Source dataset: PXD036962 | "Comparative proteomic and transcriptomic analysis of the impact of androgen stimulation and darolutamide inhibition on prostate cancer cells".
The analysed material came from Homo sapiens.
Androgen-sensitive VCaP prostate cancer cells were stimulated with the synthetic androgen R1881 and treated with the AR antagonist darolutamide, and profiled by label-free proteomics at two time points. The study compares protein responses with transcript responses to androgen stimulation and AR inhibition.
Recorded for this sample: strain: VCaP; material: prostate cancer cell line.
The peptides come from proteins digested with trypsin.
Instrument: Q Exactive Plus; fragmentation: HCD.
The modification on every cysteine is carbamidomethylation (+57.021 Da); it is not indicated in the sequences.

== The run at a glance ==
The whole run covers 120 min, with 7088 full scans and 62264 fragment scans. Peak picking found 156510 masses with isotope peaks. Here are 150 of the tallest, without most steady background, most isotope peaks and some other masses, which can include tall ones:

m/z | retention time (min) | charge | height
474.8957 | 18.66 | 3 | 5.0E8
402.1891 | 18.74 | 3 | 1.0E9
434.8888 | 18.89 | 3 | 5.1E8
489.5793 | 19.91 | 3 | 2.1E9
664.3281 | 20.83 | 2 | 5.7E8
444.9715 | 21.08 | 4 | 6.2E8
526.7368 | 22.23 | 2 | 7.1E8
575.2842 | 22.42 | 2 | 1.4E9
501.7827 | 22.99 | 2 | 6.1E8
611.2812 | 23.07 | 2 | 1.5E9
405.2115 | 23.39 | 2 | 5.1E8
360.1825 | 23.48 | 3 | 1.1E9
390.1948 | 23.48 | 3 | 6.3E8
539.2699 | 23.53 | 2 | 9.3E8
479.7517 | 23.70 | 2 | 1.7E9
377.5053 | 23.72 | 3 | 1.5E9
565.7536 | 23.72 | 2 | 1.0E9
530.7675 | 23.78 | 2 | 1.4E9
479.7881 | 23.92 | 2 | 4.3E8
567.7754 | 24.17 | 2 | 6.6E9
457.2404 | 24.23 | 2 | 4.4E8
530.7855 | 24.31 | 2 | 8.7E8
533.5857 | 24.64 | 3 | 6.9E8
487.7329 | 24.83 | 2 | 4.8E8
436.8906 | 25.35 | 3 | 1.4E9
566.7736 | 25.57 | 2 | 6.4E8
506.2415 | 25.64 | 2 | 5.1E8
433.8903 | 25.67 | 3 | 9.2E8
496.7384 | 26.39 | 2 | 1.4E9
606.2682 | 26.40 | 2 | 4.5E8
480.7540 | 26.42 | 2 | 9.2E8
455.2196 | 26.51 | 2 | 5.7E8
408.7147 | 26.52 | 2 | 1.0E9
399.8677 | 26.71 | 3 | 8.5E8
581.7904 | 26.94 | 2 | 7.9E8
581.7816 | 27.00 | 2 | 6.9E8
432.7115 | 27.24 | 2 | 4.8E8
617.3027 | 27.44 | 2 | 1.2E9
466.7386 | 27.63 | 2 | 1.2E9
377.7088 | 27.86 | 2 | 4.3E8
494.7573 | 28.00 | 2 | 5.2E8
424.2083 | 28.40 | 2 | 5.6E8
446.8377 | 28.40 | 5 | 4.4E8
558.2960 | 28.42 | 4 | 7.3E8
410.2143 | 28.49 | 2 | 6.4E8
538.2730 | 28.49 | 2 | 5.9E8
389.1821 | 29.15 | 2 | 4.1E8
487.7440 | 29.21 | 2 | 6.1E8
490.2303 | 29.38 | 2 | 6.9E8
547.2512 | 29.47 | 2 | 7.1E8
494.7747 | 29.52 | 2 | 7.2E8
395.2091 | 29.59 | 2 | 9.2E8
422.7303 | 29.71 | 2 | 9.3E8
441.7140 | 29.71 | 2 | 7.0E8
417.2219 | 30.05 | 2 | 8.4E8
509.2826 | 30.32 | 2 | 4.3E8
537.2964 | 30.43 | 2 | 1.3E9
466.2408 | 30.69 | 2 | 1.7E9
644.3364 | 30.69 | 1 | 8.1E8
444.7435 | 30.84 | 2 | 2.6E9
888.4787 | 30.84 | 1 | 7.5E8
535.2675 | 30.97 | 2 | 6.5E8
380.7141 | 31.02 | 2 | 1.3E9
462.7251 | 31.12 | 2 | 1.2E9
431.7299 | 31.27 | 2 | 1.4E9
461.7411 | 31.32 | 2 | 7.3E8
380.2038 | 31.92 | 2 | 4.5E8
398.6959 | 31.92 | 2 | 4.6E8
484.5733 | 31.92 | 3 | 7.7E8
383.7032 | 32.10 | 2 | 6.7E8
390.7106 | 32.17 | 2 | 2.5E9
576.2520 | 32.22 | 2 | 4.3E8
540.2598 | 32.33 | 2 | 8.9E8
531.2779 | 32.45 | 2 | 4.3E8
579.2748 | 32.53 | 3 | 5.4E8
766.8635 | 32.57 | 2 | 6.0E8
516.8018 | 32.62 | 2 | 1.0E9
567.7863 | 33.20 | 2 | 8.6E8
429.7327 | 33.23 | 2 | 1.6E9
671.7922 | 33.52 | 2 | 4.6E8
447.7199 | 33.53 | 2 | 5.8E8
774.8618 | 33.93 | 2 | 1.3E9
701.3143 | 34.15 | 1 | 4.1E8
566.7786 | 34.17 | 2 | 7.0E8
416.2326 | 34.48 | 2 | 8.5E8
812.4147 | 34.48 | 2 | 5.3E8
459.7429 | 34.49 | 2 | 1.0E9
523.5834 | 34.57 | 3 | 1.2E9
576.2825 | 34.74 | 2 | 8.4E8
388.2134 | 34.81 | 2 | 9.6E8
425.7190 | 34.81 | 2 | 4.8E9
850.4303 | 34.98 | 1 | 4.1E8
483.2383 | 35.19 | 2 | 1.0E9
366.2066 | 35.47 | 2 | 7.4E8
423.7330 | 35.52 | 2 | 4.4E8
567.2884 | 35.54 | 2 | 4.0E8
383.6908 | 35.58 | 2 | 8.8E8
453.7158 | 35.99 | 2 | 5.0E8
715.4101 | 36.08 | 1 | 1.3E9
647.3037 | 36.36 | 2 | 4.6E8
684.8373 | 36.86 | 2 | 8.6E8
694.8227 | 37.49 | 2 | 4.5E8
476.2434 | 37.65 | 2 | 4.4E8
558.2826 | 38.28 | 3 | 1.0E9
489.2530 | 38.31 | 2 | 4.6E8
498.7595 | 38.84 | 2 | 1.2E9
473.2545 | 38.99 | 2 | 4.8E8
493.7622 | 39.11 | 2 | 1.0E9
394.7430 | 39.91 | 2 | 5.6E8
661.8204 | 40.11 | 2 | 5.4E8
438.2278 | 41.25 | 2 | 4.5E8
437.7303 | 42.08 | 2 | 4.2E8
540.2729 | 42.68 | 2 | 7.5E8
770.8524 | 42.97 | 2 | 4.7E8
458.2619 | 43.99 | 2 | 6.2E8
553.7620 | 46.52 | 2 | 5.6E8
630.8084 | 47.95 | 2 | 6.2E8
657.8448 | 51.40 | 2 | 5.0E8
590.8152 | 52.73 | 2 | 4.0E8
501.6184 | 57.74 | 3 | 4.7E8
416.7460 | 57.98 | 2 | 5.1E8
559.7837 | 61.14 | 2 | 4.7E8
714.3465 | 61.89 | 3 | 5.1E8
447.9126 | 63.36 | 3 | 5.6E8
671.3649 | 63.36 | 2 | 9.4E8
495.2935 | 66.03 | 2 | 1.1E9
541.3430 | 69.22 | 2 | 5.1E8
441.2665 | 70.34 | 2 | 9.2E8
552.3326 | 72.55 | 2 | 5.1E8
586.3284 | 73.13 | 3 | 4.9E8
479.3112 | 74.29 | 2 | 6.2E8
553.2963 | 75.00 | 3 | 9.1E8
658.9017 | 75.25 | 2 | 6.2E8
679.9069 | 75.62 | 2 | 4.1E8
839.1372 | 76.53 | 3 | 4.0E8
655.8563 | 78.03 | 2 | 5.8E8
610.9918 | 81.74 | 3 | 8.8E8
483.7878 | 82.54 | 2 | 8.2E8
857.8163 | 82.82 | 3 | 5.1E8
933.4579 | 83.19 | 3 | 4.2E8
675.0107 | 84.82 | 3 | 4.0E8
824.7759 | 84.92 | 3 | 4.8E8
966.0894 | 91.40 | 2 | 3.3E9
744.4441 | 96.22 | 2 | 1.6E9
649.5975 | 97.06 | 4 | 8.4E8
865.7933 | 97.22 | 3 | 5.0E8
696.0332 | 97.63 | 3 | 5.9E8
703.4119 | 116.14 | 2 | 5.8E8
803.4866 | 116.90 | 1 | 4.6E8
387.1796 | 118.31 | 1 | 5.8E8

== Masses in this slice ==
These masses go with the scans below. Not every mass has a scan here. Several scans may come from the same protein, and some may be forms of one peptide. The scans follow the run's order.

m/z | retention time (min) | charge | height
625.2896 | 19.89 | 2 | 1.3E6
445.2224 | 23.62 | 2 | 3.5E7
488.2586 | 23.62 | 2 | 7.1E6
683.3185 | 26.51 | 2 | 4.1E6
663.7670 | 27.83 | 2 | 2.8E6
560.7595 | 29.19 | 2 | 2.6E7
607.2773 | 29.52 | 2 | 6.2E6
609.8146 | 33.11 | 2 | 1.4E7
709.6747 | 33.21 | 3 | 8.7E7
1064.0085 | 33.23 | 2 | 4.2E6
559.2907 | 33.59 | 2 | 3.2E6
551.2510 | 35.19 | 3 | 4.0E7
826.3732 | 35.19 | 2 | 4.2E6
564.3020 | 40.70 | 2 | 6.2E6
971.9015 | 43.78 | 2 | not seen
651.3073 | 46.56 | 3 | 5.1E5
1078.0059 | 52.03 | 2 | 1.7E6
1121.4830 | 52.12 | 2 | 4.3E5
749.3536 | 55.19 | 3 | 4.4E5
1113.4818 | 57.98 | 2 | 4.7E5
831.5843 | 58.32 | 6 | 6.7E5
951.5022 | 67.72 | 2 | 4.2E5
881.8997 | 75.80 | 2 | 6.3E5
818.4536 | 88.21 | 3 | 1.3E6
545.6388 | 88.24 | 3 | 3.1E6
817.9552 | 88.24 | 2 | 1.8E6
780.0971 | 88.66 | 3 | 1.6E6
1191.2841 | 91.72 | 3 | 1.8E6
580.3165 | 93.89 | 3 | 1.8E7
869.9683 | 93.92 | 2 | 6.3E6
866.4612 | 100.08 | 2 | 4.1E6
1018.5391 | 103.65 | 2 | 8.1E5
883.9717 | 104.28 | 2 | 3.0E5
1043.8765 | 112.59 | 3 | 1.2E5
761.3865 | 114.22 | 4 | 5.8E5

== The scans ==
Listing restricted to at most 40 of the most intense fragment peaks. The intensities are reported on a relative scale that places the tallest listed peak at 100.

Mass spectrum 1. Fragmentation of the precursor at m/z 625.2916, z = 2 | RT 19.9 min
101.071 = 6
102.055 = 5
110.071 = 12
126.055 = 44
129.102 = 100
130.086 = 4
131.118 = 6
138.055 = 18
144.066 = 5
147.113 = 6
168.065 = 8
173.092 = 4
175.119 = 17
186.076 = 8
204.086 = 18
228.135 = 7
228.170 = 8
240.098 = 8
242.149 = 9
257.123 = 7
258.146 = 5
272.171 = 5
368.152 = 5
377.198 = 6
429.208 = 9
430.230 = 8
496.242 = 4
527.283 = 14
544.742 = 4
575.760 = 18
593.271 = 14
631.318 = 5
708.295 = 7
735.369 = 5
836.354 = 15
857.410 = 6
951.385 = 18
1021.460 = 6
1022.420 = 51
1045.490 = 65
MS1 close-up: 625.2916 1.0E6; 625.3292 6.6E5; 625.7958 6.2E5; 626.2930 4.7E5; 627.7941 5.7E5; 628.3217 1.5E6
Sequences that fit:
#1 VKADQDSEAMR, 90%
From: Talin-2 (TLN2, Q9Y4G6)
Explained peaks:
imm. Q: 101.071
imm. E: 102.055
y1+: 175.119
b2+: 228.170
y3+: 377.198
y10++: 575.760
y5+: 593.271
y6+: 708.295
y7+: 836.354
y8+: 951.385
y9+: 1022.420

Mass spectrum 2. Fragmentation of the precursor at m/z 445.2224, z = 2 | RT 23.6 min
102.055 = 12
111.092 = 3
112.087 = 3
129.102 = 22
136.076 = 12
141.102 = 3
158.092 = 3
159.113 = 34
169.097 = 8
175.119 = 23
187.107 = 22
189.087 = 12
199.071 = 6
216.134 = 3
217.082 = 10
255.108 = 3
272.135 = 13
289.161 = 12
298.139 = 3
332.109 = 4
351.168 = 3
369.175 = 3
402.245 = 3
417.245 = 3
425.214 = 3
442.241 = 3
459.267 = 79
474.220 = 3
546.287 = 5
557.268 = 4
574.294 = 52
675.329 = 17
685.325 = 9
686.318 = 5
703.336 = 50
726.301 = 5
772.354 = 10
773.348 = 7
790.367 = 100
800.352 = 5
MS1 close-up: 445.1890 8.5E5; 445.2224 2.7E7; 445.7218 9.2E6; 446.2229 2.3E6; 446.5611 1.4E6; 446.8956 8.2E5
Sequences that fit:
#1 VSEDGINR, 99%
From: Alpha- and gamma-adaptin-binding protein p34 (AAGAB, Q6PD74)
Explained peaks:
imm. E: 102.055
imm. R-NH3: 112.087
y1-NH3+: 158.092
a2+: 159.113
b2-H2O+: 169.097
y1+: 175.119
b2+: 187.107
int. SE-CO: 189.087
int. SE-H2O: 199.071
int. SE: 217.082
y2-NH3+: 272.135
y2+: 289.161
b3-H2O+: 298.139
int. SED: 332.109
y3+: 402.245
y4-NH3+: 442.241
y4+: 459.267
y5-NH3+: 557.268
y5+: 574.294
y6-H2O+: 685.325
y6+: 703.336
y7-H2O+: 772.354
y7-NH3+: 773.348
y7+: 790.367

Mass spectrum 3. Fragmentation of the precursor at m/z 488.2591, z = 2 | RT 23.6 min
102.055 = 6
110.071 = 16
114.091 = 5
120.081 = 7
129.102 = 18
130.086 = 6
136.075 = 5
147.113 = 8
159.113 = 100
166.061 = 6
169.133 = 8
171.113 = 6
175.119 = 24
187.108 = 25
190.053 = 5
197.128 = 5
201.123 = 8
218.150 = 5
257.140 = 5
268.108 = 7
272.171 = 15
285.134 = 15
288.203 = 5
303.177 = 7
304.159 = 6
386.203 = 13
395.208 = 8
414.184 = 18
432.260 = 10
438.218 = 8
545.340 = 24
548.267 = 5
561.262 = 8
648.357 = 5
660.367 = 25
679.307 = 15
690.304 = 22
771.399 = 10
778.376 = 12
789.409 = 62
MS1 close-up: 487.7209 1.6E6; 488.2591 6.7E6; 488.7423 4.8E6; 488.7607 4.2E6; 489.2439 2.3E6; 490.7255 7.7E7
Sequences that fit:
#1 SVEDLKER, 99%
From: DNA methyltransferase 1-associated protein 1 (DMAP1, Q9NPF5)
Explained peaks:
imm. E: 102.055
a2+: 159.113
y1+: 175.119
b2+: 187.108
y2+: 304.159
y6-H2O++: 386.203
y6++: 395.208
y3+: 432.260
y4+: 545.340
y5+: 660.367
y6-H2O+: 771.399
y6+: 789.409

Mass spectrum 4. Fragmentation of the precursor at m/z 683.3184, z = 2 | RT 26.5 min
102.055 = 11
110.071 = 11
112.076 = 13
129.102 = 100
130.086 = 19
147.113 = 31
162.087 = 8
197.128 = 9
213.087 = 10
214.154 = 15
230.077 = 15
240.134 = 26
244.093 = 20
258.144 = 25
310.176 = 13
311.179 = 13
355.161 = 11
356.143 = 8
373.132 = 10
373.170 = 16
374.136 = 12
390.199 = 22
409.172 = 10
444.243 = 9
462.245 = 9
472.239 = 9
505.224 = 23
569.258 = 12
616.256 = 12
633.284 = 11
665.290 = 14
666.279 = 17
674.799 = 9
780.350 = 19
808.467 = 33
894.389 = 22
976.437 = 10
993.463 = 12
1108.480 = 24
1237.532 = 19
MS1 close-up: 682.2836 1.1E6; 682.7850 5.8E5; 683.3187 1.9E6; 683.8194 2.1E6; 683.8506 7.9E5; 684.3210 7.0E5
Sequences that fit:
#1 KEDVNFQDNEK, 99%
From: Serine/threonine-protein phosphatase 6 regulatory ankyrin repeat subunit A (ANKRD28, O15084)
Explained peaks:
imm. E: 102.055
y1-H2O+: 129.102
y1-NH3+: 130.086
y1+: 147.113
int. DN: 230.077
b2-H2O+: 240.134
int. QD: 244.093
b2+: 258.144
b3-H2O+: 355.161
b3-NH3+: 356.143
b3+: 373.170
y3+: 390.199
a4+: 444.243
b4+: 472.239
y4+: 505.224
b5-NH3+: 569.258
y5-NH3+: 616.256
y5+: 633.284
prec-NH3++: 674.799
y6+: 780.350
y7+: 894.389
b8+: 976.437
y8+: 993.463
y9+: 1108.480
y10+: 1237.532

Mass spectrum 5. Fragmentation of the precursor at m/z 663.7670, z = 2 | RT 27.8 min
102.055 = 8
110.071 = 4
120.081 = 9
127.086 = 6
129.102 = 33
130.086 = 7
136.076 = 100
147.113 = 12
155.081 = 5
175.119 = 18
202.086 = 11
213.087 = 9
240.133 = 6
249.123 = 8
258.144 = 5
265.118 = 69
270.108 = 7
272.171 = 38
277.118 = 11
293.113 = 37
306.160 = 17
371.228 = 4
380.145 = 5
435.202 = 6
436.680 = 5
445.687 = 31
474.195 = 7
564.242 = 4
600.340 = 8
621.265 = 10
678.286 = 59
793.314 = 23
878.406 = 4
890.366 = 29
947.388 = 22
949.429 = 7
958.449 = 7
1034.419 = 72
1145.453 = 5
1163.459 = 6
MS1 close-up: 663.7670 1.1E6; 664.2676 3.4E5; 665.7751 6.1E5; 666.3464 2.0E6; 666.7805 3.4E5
Sequences that fit:
#1 YESGPDGGEEMR, 99%
From: a variant or close relative of Kinesin light chain 1 (KLC1, Q07866)
Explained peaks:
imm. E: 102.055
int. GP-CO: 127.086
imm. Y: 136.076
int. GP: 155.081
y1+: 175.119
int. PD: 213.087
a2+: 265.118
int. GPD: 270.108
b2+: 293.113
y2+: 306.160
b3+: 380.145
y3+: 435.202
y8-H2O++: 436.680
y8++: 445.687
y9++: 474.195
y4+: 564.242
y5+: 621.265
y6+: 678.286
y7+: 793.314
y8+: 890.366
y9+: 947.388
y10+: 1034.419
y11-H2O+: 1145.453
y11+: 1163.459

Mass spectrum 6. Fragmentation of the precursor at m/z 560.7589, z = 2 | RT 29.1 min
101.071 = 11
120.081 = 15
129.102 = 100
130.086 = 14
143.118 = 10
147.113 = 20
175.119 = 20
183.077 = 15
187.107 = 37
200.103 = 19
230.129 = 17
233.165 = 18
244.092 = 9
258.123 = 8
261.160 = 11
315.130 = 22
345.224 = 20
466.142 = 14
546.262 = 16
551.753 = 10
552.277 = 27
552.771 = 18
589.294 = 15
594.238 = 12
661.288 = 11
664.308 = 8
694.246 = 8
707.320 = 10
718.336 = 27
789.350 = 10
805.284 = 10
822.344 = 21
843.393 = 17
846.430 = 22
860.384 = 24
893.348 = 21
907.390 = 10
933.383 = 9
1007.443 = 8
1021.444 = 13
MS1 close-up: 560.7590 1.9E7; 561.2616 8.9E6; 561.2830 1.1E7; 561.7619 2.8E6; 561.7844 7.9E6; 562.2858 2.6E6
Sequences that fit:
#1 LGM[Oxidation]WTEDPR, 60%
From: Methylenetetrahydrofolate reductase (NADPH) (MTHFR, P42898), if the peptide is right
Explained peaks:
a2+: 143.118
y1+: 175.119
prec-H2O++: 551.753
y7-NH3+: 933.383
y8+: 1007.443
Apparently also in the isolation window: QFKEEDGLR (2+), giving y3+ 345.224, y5+ 589.294, y6+ 718.336, y7+ 846.430

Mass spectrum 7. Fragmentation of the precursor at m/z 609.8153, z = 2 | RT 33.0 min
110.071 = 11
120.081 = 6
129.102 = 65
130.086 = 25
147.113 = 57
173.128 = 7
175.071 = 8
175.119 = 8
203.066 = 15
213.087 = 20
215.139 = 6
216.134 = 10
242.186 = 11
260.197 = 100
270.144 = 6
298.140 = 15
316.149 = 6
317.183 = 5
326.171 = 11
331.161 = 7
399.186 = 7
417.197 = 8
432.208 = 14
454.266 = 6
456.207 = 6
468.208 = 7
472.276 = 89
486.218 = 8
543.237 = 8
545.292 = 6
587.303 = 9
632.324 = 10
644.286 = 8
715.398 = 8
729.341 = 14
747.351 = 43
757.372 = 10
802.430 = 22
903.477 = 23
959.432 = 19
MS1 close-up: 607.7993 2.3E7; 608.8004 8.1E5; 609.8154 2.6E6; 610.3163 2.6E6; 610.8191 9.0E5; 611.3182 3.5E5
Sequences that fit:
#1 [Acetyl]-SSVSEVNVDIK, 70%
#2 SDLEAQVESLK, 15%
From: Arf-GAP with Rho-GAP domain, ANK repeat and PH domain-containing protein 2 (ARAP2, Q8WZ64), if the peptide is right
Explained peaks for the leading candidate:
y1-H2O+: 129.102
y1-NH3+: 130.086
y1+: 147.113
y2-H2O+: 242.186
y2+: 260.197
b3-H2O+: 298.140
b3+: 316.149
y10++: 545.292
y8+: 903.477
b9+: 959.432

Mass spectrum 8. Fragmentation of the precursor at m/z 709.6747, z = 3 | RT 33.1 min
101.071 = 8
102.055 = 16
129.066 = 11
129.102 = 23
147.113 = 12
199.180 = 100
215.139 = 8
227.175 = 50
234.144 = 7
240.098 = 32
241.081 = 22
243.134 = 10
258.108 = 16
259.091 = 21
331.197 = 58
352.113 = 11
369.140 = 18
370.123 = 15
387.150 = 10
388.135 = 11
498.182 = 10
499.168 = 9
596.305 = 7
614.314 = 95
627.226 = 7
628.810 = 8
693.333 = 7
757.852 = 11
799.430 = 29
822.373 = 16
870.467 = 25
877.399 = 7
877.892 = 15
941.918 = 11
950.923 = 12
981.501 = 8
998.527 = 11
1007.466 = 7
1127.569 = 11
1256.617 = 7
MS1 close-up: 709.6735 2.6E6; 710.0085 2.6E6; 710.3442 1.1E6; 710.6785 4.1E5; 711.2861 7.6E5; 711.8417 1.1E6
Sequences that fit:
#1 ILEQEEEEEQAGKPGEPSK, 99%
From: Serrate RNA effector molecule homolog (SRRT, Q9BXP5)
Explained peaks:
imm. Q: 101.071
imm. E: 102.055
int. AG: 129.066
y1-H2O+: 129.102
y1+: 147.113
a2+: 199.180
int. LE-CO: 215.139
b2+: 227.175
y2+: 234.144
int. EQ-H2O: 240.098
int. EE-H2O: 241.081
int. LE: 243.134
int. EQ: 258.108
int. EE: 259.091
y3+: 331.197
int. EQE-H2O: 369.140
int. EEE-H2O: 370.123
int. EQE: 387.150
int. EEE: 388.135
y6-H2O+: 596.305
y6+: 614.314
y12++: 628.810
y13++: 693.333
y14++: 757.852
y8+: 799.430
y15++: 822.373
y9+: 870.467
y16-H2O++: 877.399
y16-NH3++: 877.892
y17-H2O++: 941.918
y17++: 950.923
y10-NH3+: 981.501
y10+: 998.527
y18++: 1007.466
y11+: 1127.569
y12+: 1256.617

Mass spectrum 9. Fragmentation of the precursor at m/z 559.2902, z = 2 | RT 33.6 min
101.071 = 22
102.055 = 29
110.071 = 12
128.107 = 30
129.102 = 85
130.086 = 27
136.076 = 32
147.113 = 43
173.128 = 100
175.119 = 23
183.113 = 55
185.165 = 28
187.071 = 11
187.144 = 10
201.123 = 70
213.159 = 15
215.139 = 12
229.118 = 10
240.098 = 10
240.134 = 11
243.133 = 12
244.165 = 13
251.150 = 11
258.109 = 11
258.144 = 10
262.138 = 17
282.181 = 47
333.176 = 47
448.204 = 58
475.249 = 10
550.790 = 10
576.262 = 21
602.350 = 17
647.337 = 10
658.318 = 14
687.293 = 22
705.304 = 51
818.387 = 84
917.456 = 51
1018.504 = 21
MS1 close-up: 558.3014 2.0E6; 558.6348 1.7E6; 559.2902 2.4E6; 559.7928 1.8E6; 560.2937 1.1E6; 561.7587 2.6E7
Sequences that fit:
#1 VTVLEQN[Deamidated]GEK, 99%
From: Charged multivesicular body protein 7 (CHMP7, Q8WUX9)
Explained peaks:
imm. Q: 101.071
imm. E: 102.055
y1-H2O+: 129.102
y1-NH3+: 130.086
y1+: 147.113
a2+: 173.128
b2-H2O+: 183.113
int. VL-CO: 185.165
int. GE: 187.071
b2+: 201.123
int. VL: 213.159
int. LE-CO: 215.139
int. EQ-H2O: 240.098
int. LE: 243.133
int. EQ: 258.109
y2-H2O+: 258.144
b3-H2O+: 282.181
y3+: 333.176
y4+: 448.204
y5+: 576.262
y6-H2O+: 687.293
y6+: 705.304
y7+: 818.387
y8+: 917.456
y9+: 1018.504

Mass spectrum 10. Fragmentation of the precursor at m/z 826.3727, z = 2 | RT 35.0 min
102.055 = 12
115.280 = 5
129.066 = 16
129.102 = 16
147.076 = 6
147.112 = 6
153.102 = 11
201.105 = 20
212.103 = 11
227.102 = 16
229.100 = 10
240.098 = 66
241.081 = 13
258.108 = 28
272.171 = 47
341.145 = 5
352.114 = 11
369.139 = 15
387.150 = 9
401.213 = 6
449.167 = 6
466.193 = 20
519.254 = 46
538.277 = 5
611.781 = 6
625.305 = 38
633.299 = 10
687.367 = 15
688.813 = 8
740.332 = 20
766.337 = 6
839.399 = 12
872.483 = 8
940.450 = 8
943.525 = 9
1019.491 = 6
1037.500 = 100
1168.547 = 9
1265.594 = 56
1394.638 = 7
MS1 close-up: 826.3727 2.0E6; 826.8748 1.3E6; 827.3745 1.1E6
Sequences that fit:
#1 EQEPMPTVDSHEPR, 99%
From: Jupiter microtubule associated homolog 2 (JPT2, Q9H910)
Explained peaks:
a1+: 102.055
int. PM-CO: 201.105
int. EP: 227.102
int. PM: 229.100
b2-H2O+: 240.098
b2-NH3+: 241.081
b2+: 258.108
y2+: 272.171
b3-H2O+: 369.139
b3+: 387.150
y3+: 401.213
b4-H2O+: 466.193
y9++: 519.254
y4+: 538.277
y5+: 625.305
y11++: 633.299
y12-H2O++: 688.813
y6+: 740.332
y7+: 839.399
y8+: 940.450
y9-H2O+: 1019.491
y9+: 1037.500
y10+: 1168.547
y11+: 1265.594
y12+: 1394.638

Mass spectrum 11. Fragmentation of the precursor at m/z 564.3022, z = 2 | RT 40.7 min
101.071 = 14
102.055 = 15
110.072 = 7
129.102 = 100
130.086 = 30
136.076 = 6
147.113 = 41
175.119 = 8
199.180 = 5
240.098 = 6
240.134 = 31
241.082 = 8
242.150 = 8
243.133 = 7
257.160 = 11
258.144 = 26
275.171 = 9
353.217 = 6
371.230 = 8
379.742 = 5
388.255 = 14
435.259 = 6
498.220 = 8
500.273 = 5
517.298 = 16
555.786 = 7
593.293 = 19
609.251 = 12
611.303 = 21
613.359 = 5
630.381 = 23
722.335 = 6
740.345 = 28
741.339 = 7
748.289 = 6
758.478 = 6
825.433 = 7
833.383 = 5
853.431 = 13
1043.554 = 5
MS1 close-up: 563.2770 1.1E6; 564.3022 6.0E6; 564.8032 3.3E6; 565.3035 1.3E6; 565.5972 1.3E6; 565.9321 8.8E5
Sequences that fit:
#1 EEE[Dehydrated]KLELQK, 75%
#2 EE[Dehydrated]EKLELQK, 5%
#3 E[Dehydrated]EEKLELQK, 5%
From: U5 small nuclear ribonucleoprotein 200 kDa helicase (SNRNP200, O75643)
Explained peaks for the leading candidate:
imm. Q: 101.071
a1+: 102.055
y1-H2O+: 129.102
y1-NH3+: 130.086
y1+: 147.113
int. E[Dehydrated]K: 240.134
b2-H2O+: 241.082
int. LQ: 242.150
int. LE: 243.133
y2-H2O+: 257.160
y2-NH3+: 258.144
y2+: 275.171
int. E[Dehydrated]KL: 353.217
y3-NH3+: 371.230
y6++: 379.742
y3+: 388.255
y7++: 435.259
b4+: 498.220
y4-NH3+: 500.273
y4+: 517.298
prec-NH3++: 555.786
b5-H2O+: 593.293
b5+: 611.303
y5-NH3+: 613.359
y5+: 630.381
b6-H2O+: 722.335
b6+: 740.345
y6+: 758.478
a7+: 825.433
b7+: 853.431

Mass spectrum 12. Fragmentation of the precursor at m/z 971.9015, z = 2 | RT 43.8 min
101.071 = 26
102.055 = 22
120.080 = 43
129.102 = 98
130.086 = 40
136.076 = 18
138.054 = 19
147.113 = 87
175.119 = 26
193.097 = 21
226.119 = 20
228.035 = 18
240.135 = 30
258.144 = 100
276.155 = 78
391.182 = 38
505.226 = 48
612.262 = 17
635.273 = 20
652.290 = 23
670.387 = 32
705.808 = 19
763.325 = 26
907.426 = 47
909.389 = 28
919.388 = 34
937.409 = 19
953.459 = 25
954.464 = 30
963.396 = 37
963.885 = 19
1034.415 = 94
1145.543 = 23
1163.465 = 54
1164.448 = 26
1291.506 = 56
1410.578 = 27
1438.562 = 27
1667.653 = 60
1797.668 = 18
Sequences that fit:
#1 [Formyl]-FQNDRTEDEQFNDEK, 90%
From: Calcium-binding protein 39 (CAB39, Q9Y376)
Explained peaks:
imm. Q: 101.071
imm. E: 102.055
imm. F: 120.080
y1-H2O+: 129.102
y1-NH3+: 130.086
y1+: 147.113
y2-H2O+: 258.144
y2+: 276.155
y3+: 391.182
y4+: 505.226
y5-NH3+: 635.273
y5+: 652.290
y11++: 705.808
y12++: 763.325
y7+: 909.389
b7+: 919.388
prec-NH3++: 963.396
b8+: 1034.415
b9+: 1163.465
b10+: 1291.506
b11+: 1438.562
b13+: 1667.653

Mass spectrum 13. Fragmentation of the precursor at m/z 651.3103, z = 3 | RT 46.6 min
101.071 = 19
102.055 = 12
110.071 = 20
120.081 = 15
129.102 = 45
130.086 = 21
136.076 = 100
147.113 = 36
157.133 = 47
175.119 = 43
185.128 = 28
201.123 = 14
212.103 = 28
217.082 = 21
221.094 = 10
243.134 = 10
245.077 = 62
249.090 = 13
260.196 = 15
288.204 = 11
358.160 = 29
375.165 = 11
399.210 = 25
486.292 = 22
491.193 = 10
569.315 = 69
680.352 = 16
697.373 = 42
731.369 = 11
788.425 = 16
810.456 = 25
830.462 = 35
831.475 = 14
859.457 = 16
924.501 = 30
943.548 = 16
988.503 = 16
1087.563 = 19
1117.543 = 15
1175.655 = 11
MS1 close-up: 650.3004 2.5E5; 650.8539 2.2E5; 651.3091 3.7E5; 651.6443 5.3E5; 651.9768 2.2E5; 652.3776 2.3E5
Sequences that fit:
#1 M[Oxidation]TQNPNYYNLQGISHR, 99%
From: U5 small nuclear ribonucleoprotein 200 kDa helicase (SNRNP200, O75643)
Explained peaks:
imm. Q: 101.071
imm. H: 110.071
imm. Y: 136.076
y1+: 175.119
int. IS: 201.123
int. NP: 212.103
a2+: 221.094
b2+: 249.090
int. PNY: 375.165
y3+: 399.210
b4+: 491.193
y5+: 569.315
y6-NH3+: 680.352
y6+: 697.373
y12++: 731.369
y7+: 810.456
y8+: 924.501
y9+: 1087.563

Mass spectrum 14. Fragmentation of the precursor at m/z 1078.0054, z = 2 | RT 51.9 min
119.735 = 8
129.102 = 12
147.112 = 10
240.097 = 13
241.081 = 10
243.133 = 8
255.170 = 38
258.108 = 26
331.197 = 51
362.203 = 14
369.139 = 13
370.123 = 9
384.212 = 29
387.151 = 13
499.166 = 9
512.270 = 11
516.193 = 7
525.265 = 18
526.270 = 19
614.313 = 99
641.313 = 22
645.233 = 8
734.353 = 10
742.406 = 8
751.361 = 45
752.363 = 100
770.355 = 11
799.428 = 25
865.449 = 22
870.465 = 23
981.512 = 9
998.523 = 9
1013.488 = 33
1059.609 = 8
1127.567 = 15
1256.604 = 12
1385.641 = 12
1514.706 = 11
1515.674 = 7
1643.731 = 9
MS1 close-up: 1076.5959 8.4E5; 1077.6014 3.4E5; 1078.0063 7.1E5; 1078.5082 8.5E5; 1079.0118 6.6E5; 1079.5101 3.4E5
Compared with scan 8, this peptide measures about 27.99 Da heavier. The peaks in common include that scan's y1+, y3+, y6+, y8+, y9+, y10+, y11+ and y12+. Moved by the same mass: scan 8's b2+ to 255.170.
Sequences that fit:
#1 [Formyl]-ILEQEEEEEQAGKPGEPSK, 85%
From: Serrate RNA effector molecule homolog (SRRT, Q9BXP5)
Explained peaks:
y1-H2O+: 129.102
y1+: 147.112
int. EQ-H2O: 240.097
int. LE: 243.133
b2+: 255.170
int. EQ: 258.108
y3+: 331.197
int. EQE-H2O: 369.139
b3+: 384.212
int. EQE: 387.151
b4+: 512.270
int. EQEE: 516.193
y6+: 614.313
b5+: 641.313
y7+: 742.406
b6+: 770.355
y8+: 799.428
y9+: 870.465
y10+: 998.523
y11+: 1127.567
y12+: 1256.604
y13+: 1385.641
y14+: 1514.706
y15+: 1643.731

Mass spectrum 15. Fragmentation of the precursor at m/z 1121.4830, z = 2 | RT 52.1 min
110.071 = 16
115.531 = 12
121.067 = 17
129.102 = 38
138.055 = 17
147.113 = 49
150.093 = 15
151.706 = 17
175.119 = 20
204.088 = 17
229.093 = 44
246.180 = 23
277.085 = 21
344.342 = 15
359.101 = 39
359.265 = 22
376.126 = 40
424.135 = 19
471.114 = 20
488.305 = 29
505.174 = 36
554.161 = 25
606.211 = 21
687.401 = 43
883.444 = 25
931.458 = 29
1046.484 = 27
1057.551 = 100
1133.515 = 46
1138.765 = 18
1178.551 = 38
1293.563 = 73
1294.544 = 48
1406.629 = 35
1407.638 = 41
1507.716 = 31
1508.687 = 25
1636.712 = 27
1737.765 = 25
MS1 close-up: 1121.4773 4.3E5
Sequences that fit:
#1 NNM[Oxidation]ETETLCSDEDAQELVK, 99%
From: Rap guanine nucleotide exchange factor 6 (RAPGEF6, Q8TEU7)
Explained peaks:
y1-H2O+: 129.102
y1+: 147.113
b2+: 229.093
y2+: 246.180
int. M[Oxidation]E: 277.085
b3-NH3+: 359.101
y3+: 359.265
b3+: 376.126
y4+: 488.305
b4+: 505.174
b5+: 606.211
y6+: 687.401
y8+: 931.458
y9+: 1046.484
y10+: 1133.515
y11+: 1293.563
y12+: 1406.629
y12+ iso1: 1407.638
y13+: 1507.716
y14+: 1636.712
y15+: 1737.765

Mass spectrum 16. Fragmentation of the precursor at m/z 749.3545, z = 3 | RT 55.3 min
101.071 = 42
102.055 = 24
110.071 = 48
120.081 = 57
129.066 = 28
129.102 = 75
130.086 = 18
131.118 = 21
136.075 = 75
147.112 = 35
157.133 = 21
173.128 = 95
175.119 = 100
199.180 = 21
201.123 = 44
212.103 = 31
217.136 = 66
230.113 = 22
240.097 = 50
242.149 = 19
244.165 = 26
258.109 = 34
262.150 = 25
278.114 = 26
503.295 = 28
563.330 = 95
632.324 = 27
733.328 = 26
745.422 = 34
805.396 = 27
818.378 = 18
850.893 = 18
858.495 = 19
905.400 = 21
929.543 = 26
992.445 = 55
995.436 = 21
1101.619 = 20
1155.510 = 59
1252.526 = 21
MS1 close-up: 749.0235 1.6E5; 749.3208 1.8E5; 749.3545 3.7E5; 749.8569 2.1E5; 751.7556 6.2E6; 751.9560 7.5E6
Sequences that fit:
#1 QQ[Deamidated]QEEDEQETAALLEEARK, 45%
#2 Q[Deamidated]QQEEDEQETAALLEEARK, 20%
#3 QQQEEDEQETAALLEEARK at M+1, 10%
#4 QQQ[Deamidated]EEDEQETAALLEEARK, 5%
From: Splicing factor YJU2 (YJU2, Q9BW85)
Explained peaks for the leading candidate:
a1+: 101.071
imm. E: 102.055
y1-H2O+: 129.102
y1-NH3+: 130.086
y1+: 147.112
a2+: 230.113
b2-H2O+: 240.097
b2+: 258.109
y4+: 503.295
y5+: 632.324
y6+: 745.422
y7+: 858.495
y8+: 929.543
y10+: 1101.619

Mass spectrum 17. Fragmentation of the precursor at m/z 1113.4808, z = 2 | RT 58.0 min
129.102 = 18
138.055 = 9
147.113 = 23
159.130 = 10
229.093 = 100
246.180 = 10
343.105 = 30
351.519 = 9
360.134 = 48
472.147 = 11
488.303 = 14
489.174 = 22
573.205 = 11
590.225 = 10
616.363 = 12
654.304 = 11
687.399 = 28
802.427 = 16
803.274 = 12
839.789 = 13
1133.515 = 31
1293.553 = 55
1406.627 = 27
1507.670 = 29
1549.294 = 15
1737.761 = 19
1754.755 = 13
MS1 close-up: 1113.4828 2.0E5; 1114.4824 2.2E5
Compared with scan 15, this peptide measures about 16.00 Da lighter. The peaks in common include scan 15's y1+, y2+, y4+, y6+, y10+, y11+, y12+ and y15+. Shifted by that mass: scan 15's b4+ to 489.174.
Sequences that fit:
#1 NNMETETLCSDEDAQELVK, 99%
From: Rap guanine nucleotide exchange factor 6 (RAPGEF6, Q8TEU7)
Explained peaks:
y1-H2O+: 129.102
y1+: 147.113
b2+: 229.093
y2+: 246.180
b3-NH3+: 343.105
b3+: 360.134
b4-NH3+: 472.147
y4+: 488.303
b4+: 489.174
b5-NH3+: 573.205
b5+: 590.225
y5+: 616.363
y6+: 687.399
y7+: 802.427
b7-NH3+: 803.274
y10+: 1133.515
y11+: 1293.553
y12+: 1406.627
y13+: 1507.670
y15+: 1737.761

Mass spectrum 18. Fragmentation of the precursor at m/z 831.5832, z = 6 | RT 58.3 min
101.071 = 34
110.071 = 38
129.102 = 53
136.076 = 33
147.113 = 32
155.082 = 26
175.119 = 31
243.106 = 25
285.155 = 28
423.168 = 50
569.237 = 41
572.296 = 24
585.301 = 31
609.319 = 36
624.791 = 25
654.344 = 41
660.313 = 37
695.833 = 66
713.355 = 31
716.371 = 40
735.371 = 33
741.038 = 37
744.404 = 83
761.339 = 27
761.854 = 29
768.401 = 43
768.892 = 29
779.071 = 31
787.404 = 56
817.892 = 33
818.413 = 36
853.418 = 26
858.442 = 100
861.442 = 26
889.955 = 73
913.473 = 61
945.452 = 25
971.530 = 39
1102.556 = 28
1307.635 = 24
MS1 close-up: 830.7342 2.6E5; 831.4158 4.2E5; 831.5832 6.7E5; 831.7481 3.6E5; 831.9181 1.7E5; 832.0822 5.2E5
Sequences that fit: no confident match

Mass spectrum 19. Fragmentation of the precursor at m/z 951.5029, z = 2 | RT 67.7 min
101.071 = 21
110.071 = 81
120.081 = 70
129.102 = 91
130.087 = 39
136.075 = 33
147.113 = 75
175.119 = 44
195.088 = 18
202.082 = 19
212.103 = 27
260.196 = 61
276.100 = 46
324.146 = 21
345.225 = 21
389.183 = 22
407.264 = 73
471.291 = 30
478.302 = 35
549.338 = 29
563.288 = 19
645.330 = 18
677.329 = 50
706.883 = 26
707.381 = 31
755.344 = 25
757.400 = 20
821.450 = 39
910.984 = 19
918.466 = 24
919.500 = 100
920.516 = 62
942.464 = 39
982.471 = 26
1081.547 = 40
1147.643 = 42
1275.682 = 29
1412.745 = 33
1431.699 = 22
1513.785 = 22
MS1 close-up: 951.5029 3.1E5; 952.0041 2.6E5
Sequences that fit:
#1 GAM[Oxidation]ITHQNIVSNAAAFLK, 99%
From: Long-chain-fatty-acid--CoA ligase 5 (ACSL5, Q9ULC5)
Explained peaks:
a2+: 101.071
imm. H: 110.071
imm. F: 120.081
y1-H2O+: 129.102
y1-NH3+: 130.087
y1+: 147.113
int. SN: 202.082
b3-CH4SO+: 212.103
y2+: 260.196
b3+: 276.100
b4+: 389.183
y3+: 407.264
y4+: 478.302
y5+: 549.338
b6-CH4SO+: 563.288
b13++: 677.329
y13++: 706.883
y13++ iso1: 707.381
b7+: 755.344
y14++: 757.400
y8+: 821.450
prec-CH4SO++: 919.500
y9+: 920.516
b9+: 982.471
b10+: 1081.547
y11+: 1147.643
y13+: 1412.745

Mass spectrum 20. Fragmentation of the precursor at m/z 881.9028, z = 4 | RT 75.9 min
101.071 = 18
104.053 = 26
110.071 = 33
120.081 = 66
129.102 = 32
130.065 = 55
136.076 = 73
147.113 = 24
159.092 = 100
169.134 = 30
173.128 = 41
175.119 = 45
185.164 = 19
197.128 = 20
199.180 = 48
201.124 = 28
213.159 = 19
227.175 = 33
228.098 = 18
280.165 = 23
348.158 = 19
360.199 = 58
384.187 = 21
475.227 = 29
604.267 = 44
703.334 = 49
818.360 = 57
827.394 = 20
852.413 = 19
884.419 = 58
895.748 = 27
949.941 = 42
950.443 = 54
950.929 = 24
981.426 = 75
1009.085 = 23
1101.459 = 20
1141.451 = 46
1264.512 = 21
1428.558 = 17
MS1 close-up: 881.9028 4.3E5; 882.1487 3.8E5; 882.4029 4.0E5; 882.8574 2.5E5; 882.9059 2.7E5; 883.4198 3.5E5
Sequences that fit:
#1 SM[Oxidation]LLNYQHHWIVDNMPVTWCYDVEDGQR at M+2, 90%
From: Transmembrane 9 superfamily member 2 (TM9SF2, Q99805)
Explained peaks:
imm. Q: 101.071
imm. M: 104.053
imm. H: 110.071
imm. Y: 136.076
imm. W: 159.092
int. PV-CO: 169.134
int. VT-CO: 173.128
y1+: 175.119
int. IV-CO: 185.164
int. PV: 197.128
int. LL-CO: 199.180
int. VT: 201.124
int. IV: 213.159
int. LL: 227.175
b3+: 348.158
y3+: 360.199
y4+: 475.227
y5+: 604.267
y6+: 703.334
y7+: 818.360
b13++: 827.394
b14++: 884.419
b15++: 949.941
b15++ iso1: 950.443
y8+: 981.426
y9+: 1141.451

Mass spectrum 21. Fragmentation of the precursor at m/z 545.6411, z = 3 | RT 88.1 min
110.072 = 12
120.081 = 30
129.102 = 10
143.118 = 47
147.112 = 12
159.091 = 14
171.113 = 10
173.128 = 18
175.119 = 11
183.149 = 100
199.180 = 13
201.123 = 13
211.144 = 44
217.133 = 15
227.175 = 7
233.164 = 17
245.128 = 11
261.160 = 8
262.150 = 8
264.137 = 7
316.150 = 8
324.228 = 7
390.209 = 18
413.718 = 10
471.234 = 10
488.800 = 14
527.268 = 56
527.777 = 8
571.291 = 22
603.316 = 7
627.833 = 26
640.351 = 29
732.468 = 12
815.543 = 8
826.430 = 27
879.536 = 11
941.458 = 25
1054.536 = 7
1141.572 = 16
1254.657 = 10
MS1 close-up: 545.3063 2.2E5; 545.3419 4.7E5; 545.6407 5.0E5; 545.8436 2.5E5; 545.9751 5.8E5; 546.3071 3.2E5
Sequences that fit:
#1 GIPILSLDWLHQSR, 99%
From: Mediator of DNA damage checkpoint protein 1 (MDC1, Q14676)
Explained peaks:
imm. H: 110.072
a2+: 143.118
imm. W: 159.091
b2+: 171.113
int. LS-CO: 173.128
y1+: 175.119
int. IP-CO: 183.149
int. IL-CO: 199.180
int. LS: 201.123
int. IP: 211.144
int. IL: 227.175
y2+: 262.150
y4++: 264.137
int. SLD: 316.150
int. IPI: 324.228
y3+: 390.209
y6++: 413.718
y7++: 471.234
y4+: 527.268
y8++: 527.777
y9++: 571.291
y10++: 627.833
y5+: 640.351
y6+: 826.430
y7+: 941.458
y8+: 1054.536
y9+: 1141.572
y10+: 1254.657

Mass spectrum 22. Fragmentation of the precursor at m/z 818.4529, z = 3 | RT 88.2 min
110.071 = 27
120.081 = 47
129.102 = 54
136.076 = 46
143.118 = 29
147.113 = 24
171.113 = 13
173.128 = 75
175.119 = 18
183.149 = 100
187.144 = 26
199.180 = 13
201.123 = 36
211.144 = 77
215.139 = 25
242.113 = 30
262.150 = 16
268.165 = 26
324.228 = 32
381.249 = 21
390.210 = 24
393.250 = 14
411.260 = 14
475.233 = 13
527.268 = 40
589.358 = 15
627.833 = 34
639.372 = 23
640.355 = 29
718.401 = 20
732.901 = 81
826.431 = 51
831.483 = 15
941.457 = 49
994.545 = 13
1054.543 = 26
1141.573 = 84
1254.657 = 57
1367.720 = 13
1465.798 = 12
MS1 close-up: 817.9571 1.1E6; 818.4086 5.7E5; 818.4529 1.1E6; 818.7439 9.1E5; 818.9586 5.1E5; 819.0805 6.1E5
Sequences that fit:
#1 FLCALGRGIPILSLDWLHQSR at M+1, 99%
From: Mediator of DNA damage checkpoint protein 1 (MDC1, Q14676)
Explained peaks:
imm. H: 110.071
imm. F: 120.081
int. LG-CO: 143.118
int. LG: 171.113
int. LS-CO: 173.128
y1+: 175.119
int. IP-CO: 183.149
int. LS: 201.123
int. IP: 211.144
y2+: 262.150
int. GIP: 268.165
int. IPI: 324.228
int. GIPI: 381.249
y3+: 390.210
int. PILS: 411.260
y4+: 527.268
y10++: 627.833
int. PILSLD: 639.372
y5+: 640.355
y12++: 732.901
y6+: 826.431
y7+: 941.457
y8+: 1054.543
y9+: 1141.573
y10+: 1254.657

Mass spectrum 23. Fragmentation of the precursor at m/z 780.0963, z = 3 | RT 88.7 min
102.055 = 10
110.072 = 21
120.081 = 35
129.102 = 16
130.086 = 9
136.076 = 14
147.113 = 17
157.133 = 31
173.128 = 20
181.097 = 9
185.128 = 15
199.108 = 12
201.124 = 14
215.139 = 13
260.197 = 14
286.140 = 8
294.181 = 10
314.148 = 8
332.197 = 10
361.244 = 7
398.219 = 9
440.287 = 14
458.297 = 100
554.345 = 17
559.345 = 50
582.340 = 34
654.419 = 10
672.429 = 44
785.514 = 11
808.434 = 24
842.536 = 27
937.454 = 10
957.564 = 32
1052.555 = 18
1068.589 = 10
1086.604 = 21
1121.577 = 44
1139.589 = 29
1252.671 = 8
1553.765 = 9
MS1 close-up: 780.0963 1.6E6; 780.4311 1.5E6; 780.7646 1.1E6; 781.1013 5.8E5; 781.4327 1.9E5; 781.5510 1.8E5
Sequences that fit:
#1 AIFLHPEPFSIEN[Deamidated]GLLTPTLK, 99%
From: Long-chain-fatty-acid--CoA ligase 5 (ACSL5, Q9ULC5)
Explained peaks:
imm. E: 102.055
imm. H: 110.072
imm. F: 120.081
y1-H2O+: 129.102
y1-NH3+: 130.086
y1+: 147.113
a2+: 157.133
int. SI-CO: 173.128
int. TP-H2O: 181.097
b2+: 185.128
int. TP: 199.108
int. SI: 201.124
int. LT: 215.139
y2+: 260.197
int. N[Deamidated]GL: 286.140
b3+: 332.197
y3+: 361.244
int. FLH: 398.219
y4-H2O+: 440.287
y4+: 458.297
a5+: 554.345
y5+: 559.345
b5+: 582.340
y6-H2O+: 654.419
y6+: 672.429
y7+: 785.514
b7+: 808.434
y8+: 842.536
y9+: 957.564
b9+: 1052.555
y10-H2O+: 1068.589
y10+: 1086.604
b10-H2O+: 1121.577
b10+: 1139.589
b11+: 1252.671
b14+: 1553.765

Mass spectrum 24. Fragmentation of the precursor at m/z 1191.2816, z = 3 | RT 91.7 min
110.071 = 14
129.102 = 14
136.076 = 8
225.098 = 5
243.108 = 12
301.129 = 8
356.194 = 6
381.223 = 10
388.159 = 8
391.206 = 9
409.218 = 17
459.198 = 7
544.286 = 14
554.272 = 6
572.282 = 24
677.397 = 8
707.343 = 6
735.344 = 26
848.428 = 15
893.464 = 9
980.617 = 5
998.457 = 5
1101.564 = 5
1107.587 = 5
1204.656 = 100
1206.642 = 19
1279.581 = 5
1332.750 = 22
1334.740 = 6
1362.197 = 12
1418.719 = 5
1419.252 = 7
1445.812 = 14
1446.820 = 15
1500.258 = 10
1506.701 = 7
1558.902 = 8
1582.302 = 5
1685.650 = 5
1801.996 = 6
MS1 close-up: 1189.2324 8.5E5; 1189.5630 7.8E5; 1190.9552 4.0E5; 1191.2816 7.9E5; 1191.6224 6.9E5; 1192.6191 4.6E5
Sequences that fit:
#1 IASHYYITNDTVQTYN[Deamidated]QLLKPTLSEIELFR, 75%
#2 IASHYYITNDTVQTYNQ[Deamidated]LLKPTLSEIELFR, 10%
From: U5 small nuclear ribonucleoprotein 200 kDa helicase (SNRNP200, O75643)
Explained peaks for the leading candidate:
imm. H: 110.071
imm. Y: 136.076
int. SH: 225.098
int. HY: 301.129
a4+: 381.223
int. SHY: 388.159
b4-H2O+: 391.206
b4+: 409.218
int. ASHY: 459.198
a5+: 544.286
b5-H2O+: 554.272
b5+: 572.282
y5+: 677.397
a6+: 707.343
b6+: 735.344
b7+: 848.428
y7+: 893.464
b17-H2O++: 998.457
y9+: 1107.587
y10+: 1204.656
b11+: 1279.581
y11+: 1332.750
y24++: 1419.252
y12+: 1445.812
y12+ iso1: 1446.820
b13+: 1506.701
y13+: 1558.902
y26++: 1582.302
y15+: 1801.996

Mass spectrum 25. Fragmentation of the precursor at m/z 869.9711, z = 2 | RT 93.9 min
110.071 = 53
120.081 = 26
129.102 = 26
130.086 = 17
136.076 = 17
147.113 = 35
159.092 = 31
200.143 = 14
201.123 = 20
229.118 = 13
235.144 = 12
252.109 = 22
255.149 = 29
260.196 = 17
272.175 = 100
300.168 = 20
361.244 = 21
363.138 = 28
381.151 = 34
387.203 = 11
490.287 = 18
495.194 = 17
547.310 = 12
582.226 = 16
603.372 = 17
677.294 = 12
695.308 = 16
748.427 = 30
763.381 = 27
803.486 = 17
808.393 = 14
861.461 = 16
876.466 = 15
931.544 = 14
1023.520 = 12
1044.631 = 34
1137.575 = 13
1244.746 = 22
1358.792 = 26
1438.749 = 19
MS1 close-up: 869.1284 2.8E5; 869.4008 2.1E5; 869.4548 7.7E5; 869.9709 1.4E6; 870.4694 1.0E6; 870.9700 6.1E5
Sequences that fit:
#1 NEHNSILQSLLETLK, 99%
From: Kinesin light chain 1 (KLC1, Q07866)
Explained peaks:
imm. H: 110.071
y1-H2O+: 129.102
y1-NH3+: 130.086
y1+: 147.113
int. SI: 201.123
int. HN: 252.109
y2+: 260.196
y3+: 361.244
b3-H2O+: 363.138
b3+: 381.151
y4+: 490.287
b4+: 495.194
b5+: 582.226
y5+: 603.372
b6-H2O+: 677.294
b6+: 695.308
y13++: 748.427
y7+: 803.486
b7+: 808.393
prec-NH3++: 861.461
y8+: 931.544
y9+: 1044.631
y11+: 1244.746
y12+: 1358.792

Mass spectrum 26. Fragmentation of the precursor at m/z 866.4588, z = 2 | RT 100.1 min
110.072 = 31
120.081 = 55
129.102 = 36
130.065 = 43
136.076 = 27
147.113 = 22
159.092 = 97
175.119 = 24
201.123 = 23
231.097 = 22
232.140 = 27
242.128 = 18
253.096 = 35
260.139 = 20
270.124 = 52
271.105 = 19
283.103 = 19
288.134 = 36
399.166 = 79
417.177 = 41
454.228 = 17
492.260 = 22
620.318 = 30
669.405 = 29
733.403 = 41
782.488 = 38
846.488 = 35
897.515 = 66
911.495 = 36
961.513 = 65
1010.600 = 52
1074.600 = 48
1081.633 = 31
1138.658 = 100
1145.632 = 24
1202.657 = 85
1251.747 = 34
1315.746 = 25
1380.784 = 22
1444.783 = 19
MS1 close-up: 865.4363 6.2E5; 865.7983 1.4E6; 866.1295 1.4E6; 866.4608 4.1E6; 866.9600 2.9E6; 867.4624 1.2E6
Sequences that fit:
#1 WTELGALDILQM[Oxidation]LGR, 99%
From: U5 small nuclear ribonucleoprotein 200 kDa helicase (SNRNP200, O75643)
Explained peaks:
imm. W: 159.092
y1+: 175.119
int. TE: 231.097
y2+: 232.140
a2+: 260.139
b2-H2O+: 270.124
b2+: 288.134
b3-H2O+: 399.166
b3+: 417.177
y4+: 492.260
y5+: 620.318
y6-CH4SO+: 669.405
y6+: 733.403
y7-CH4SO+: 782.488
y7+: 846.488
y8-CH4SO+: 897.515
y8+: 961.513
y9-CH4SO+: 1010.600
y9+: 1074.600
y10-CH4SO+: 1081.633
y11-CH4SO+: 1138.658
y10+: 1145.632
y11+: 1202.657
y12-CH4SO+: 1251.747
y12+: 1315.746
y13-CH4SO+: 1380.784
y13+: 1444.783

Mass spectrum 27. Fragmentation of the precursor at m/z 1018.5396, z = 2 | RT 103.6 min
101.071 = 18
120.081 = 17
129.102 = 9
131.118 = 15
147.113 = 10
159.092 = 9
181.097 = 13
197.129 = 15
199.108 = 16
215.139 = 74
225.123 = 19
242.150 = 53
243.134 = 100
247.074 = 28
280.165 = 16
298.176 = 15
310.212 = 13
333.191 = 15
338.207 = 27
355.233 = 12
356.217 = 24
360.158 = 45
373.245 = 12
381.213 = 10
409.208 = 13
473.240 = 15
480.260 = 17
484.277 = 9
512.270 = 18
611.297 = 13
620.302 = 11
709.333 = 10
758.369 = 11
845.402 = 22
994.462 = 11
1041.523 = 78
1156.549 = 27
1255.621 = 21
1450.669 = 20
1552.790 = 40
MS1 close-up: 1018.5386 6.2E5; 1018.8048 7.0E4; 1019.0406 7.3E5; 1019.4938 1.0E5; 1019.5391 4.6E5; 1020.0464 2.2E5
Sequences that fit:
#1 EIIQPTVVDPVSFMFWK, 90%
From: Methylenetetrahydrofolate reductase (NADPH) (MTHFR, P42898)
Explained peaks:
imm. Q: 101.071
imm. F: 120.081
y1-H2O+: 129.102
y1+: 147.113
imm. W: 159.092
int. PT-H2O: 181.097
int. PV: 197.129
int. PT: 199.108
a2+: 215.139
b2-H2O+: 225.123
int. IQ: 242.150
b2+: 243.134
int. PTV-H2O: 280.165
int. PTV: 298.176
y2+: 333.191
b3-H2O+: 338.207
int. IIQ: 355.233
b3+: 356.217
y3+: 480.260
b4+: 484.277
int. PTVVD: 512.270
y4+: 611.297
int. PVSFMF: 709.333
y5+: 758.369
y6+: 845.402
y8+: 1041.523
y9+: 1156.549
y10+: 1255.621
y13+: 1552.790

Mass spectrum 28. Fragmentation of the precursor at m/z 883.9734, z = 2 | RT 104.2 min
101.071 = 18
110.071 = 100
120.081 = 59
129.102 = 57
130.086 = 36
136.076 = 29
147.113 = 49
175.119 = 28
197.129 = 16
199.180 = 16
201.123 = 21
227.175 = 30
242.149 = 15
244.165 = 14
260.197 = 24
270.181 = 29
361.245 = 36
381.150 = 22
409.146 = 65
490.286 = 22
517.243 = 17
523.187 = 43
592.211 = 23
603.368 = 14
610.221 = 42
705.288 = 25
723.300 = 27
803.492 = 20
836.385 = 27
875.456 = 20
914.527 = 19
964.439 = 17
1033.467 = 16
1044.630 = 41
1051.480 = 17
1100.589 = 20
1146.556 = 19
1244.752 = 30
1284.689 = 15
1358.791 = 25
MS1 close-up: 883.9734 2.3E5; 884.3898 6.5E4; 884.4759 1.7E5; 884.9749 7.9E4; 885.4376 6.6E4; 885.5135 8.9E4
Compared with scan 25, this peptide measures about 28.00 Da heavier. Shared peaks include that scan's y2+, y3+, y4+, y5+, y7+, y9+, y11+ and y12+. Shifted by that mass: scan 25's b3+ to 409.146, b4+ to 523.187, b5+ to 610.221, b6+ to 723.300, b7+ to 836.385.
Sequences that fit:
#1 [Formyl]-NEHNSILQSLLETLK, 85%
From: Kinesin light chain 1 (KLC1, Q07866)
Explained peaks:
imm. Q: 101.071
imm. H: 110.071
y1-H2O+: 129.102
y1-NH3+: 130.086
y1+: 147.113
int. IL-CO: 199.180
int. SI: 201.123
int. IL: 227.175
int. LQ: 242.149
y2+: 260.197
y3+: 361.245
a3+: 381.150
b3+: 409.146
y4+: 490.286
b9-H2O++: 517.243
b4+: 523.187
b5-H2O+: 592.211
y5+: 603.368
b5+: 610.221
b6-H2O+: 705.288
b6+: 723.300
y7+: 803.492
b7+: 836.385
prec-NH3++: 875.456
y8-NH3+: 914.527
b8+: 964.439
b9-H2O+: 1033.467
y9+: 1044.630
b9+: 1051.480
b10-H2O+: 1146.556
y11+: 1244.752
y12+: 1358.791

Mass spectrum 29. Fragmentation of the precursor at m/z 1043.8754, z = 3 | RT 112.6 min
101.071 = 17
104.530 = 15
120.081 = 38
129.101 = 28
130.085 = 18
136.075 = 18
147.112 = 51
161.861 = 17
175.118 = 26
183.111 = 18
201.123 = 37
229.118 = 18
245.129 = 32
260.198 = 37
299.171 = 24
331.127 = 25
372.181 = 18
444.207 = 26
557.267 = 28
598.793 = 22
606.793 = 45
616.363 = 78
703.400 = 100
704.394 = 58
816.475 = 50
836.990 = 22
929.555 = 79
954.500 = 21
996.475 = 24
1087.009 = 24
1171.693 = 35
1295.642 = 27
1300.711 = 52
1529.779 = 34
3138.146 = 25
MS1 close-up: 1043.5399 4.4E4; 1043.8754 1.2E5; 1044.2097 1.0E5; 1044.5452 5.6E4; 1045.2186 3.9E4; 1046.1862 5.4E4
Sequences that fit:
#1 FPQHTIM[Oxidation]AGNVVTGEMVEELILSGADIIK at M+1, 45%
#2 FPQHTIMAGNVVTGEM[Oxidation]VEELILSGADIIK at M+1, 40%
From: GMP reductase 2 (GMPR2, Q9P2T1)
Explained peaks for the leading candidate:
imm. Q: 101.071
imm. F: 120.081
y1-H2O+: 129.101
y1-NH3+: 130.085
y1+: 147.112
int. VT-H2O: 183.111
int. VT: 201.123
int. VE: 229.118
b2+: 245.129
y2+: 260.198
b10++: 557.267
b11++: 606.793
y6+: 616.363
y7+: 703.400
y8+: 816.475
y9+: 929.555
y11+: 1171.693
y12+: 1300.711

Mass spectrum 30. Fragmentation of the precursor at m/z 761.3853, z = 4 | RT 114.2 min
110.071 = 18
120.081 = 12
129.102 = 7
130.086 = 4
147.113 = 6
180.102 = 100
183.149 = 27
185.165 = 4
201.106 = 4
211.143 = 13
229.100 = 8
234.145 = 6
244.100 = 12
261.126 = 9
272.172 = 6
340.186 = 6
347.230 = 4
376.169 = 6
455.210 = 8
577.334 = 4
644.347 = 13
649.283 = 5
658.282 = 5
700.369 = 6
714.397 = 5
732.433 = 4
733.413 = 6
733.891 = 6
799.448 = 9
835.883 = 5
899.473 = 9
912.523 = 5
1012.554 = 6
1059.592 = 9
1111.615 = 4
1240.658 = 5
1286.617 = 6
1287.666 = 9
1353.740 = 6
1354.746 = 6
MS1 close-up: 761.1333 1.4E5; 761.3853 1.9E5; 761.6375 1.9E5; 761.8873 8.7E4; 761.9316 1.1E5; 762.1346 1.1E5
Sequences that fit:
#1 IM[Oxidation]PLEDMNEFTTHILEVINAHMVLSK at M+1, 70%
#2 IM[Oxidation]PLEDMN[Deamidated]EFTTHILEVINAHMVLSK, 15%
From: Replication protein A 32 kDa subunit (RPA2, P15927)
Explained peaks for the leading candidate:
imm. H: 110.071
imm. F: 120.081
y1-H2O+: 129.102
y1-NH3+: 130.086
y1+: 147.113
y2+: 234.145
b2+: 261.126
int. PLE: 340.186
y3+: 347.230
int. PLED: 455.210
y5+: 577.334
y6+: 714.397
b14-H2O++: 835.883
y8+: 899.473
y9+: 1012.554
y10+: 1111.615
y11+: 1240.658
y12+: 1353.740
y12+ iso1: 1354.746

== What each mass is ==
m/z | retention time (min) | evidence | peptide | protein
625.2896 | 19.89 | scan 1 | VKADQDSEAMR | TLN2
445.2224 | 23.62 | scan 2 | VSEDGINR | AAGAB
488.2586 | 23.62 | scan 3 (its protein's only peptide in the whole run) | SVEDLKER | DMAP1 (rests on one peptide)
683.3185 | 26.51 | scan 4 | KEDVNFQDNEK | ANKRD28
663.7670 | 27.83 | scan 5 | YESGPDGGEEMR | a variant or close relative of KLC1
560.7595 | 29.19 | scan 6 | LGM[Oxidation]WTEDPR (uncertain) | MTHFR, if the peptide is right
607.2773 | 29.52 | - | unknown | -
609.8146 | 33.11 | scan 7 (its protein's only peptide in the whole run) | [Acetyl]-SSVSEVNVDIK (uncertain) | ARAP2, if the peptide is right (rests on one peptide)
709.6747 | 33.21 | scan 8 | ILEQEEEEEQAGKPGEPSK | SRRT
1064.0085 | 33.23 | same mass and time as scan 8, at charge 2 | ILEQEEEEEQAGKPGEPSK | SRRT
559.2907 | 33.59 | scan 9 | VTVLEQN[Deamidated]GEK | CHMP7
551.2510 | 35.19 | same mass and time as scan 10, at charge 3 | EQEPMPTVDSHEPR | JPT2
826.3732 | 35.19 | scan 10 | EQEPMPTVDSHEPR | JPT2
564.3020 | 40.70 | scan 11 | EEE[Dehydrated]KLELQK (site uncertain) | SNRNP200
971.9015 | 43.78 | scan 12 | [Formyl]-FQNDRTEDEQFNDEK | CAB39
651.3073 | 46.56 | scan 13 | M[Oxidation]TQNPNYYNLQGISHR | SNRNP200
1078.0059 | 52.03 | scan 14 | [Formyl]-ILEQEEEEEQAGKPGEPSK | SRRT
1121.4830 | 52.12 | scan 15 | NNM[Oxidation]ETETLCSDEDAQELVK | RAPGEF6
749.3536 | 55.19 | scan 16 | QQ[Deamidated]QEEDEQETAALLEEARK (uncertain) | YJU2
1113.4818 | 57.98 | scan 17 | NNMETETLCSDEDAQELVK | RAPGEF6
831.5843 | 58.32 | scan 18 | unknown | -
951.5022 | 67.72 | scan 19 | GAM[Oxidation]ITHQNIVSNAAAFLK | ACSL5
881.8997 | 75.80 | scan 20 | SM[Oxidation]LLNYQHHWIVDNMPVTWCYDVEDGQR at M+2 | TM9SF2
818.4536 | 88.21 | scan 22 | FLCALGRGIPILSLDWLHQSR at M+1 | MDC1
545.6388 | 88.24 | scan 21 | GIPILSLDWLHQSR | MDC1
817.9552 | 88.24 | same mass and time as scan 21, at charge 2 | GIPILSLDWLHQSR | MDC1
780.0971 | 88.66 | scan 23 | AIFLHPEPFSIEN[Deamidated]GLLTPTLK | ACSL5
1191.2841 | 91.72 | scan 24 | IASHYYITNDTVQTYN[Deamidated]QLLKPTLSEIELFR (site uncertain) | SNRNP200
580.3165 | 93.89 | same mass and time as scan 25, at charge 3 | NEHNSILQSLLETLK | KLC1
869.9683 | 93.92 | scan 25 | NEHNSILQSLLETLK | KLC1
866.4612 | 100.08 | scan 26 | WTELGALDILQM[Oxidation]LGR | SNRNP200
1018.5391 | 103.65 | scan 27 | EIIQPTVVDPVSFMFWK | MTHFR
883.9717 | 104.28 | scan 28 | [Formyl]-NEHNSILQSLLETLK | KLC1
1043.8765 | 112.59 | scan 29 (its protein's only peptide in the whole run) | FPQHTIM[Oxidation]AGNVVTGEMVEELILSGADIIK at M+1 (site uncertain) | GMPR2 (rests on one peptide)
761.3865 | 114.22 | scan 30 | IM[Oxidation]PLEDMNEFTTHILEVINAHMVLSK at M+1 (uncertain) | RPA2

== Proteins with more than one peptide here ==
- Scans 5, 25 and 28: 2 peptides of Kinesin light chain 1 (KLC1, Q07866) or of its close relatives.
- Scans 11, 13, 24 and 26: 4 peptides of U5 small nuclear ribonucleoprotein 200 kDa helicase (SNRNP200, O75643). These scans cover residues 841-855, 987-1016, 1031-1039 and 1764-1779 of its 2136 residues.
- Scans 19 and 23: 2 peptides of Long-chain-fatty-acid--CoA ligase 5 (ACSL5, Q9ULC5). These scans cover residues 270-287 and 640-660 of its 683 residues.
- Scans 21 and 22: 2 peptides of Mediator of DNA damage checkpoint protein 1 (MDC1, Q14676). These scans cover residues 1937-1957 of its 2089 residues.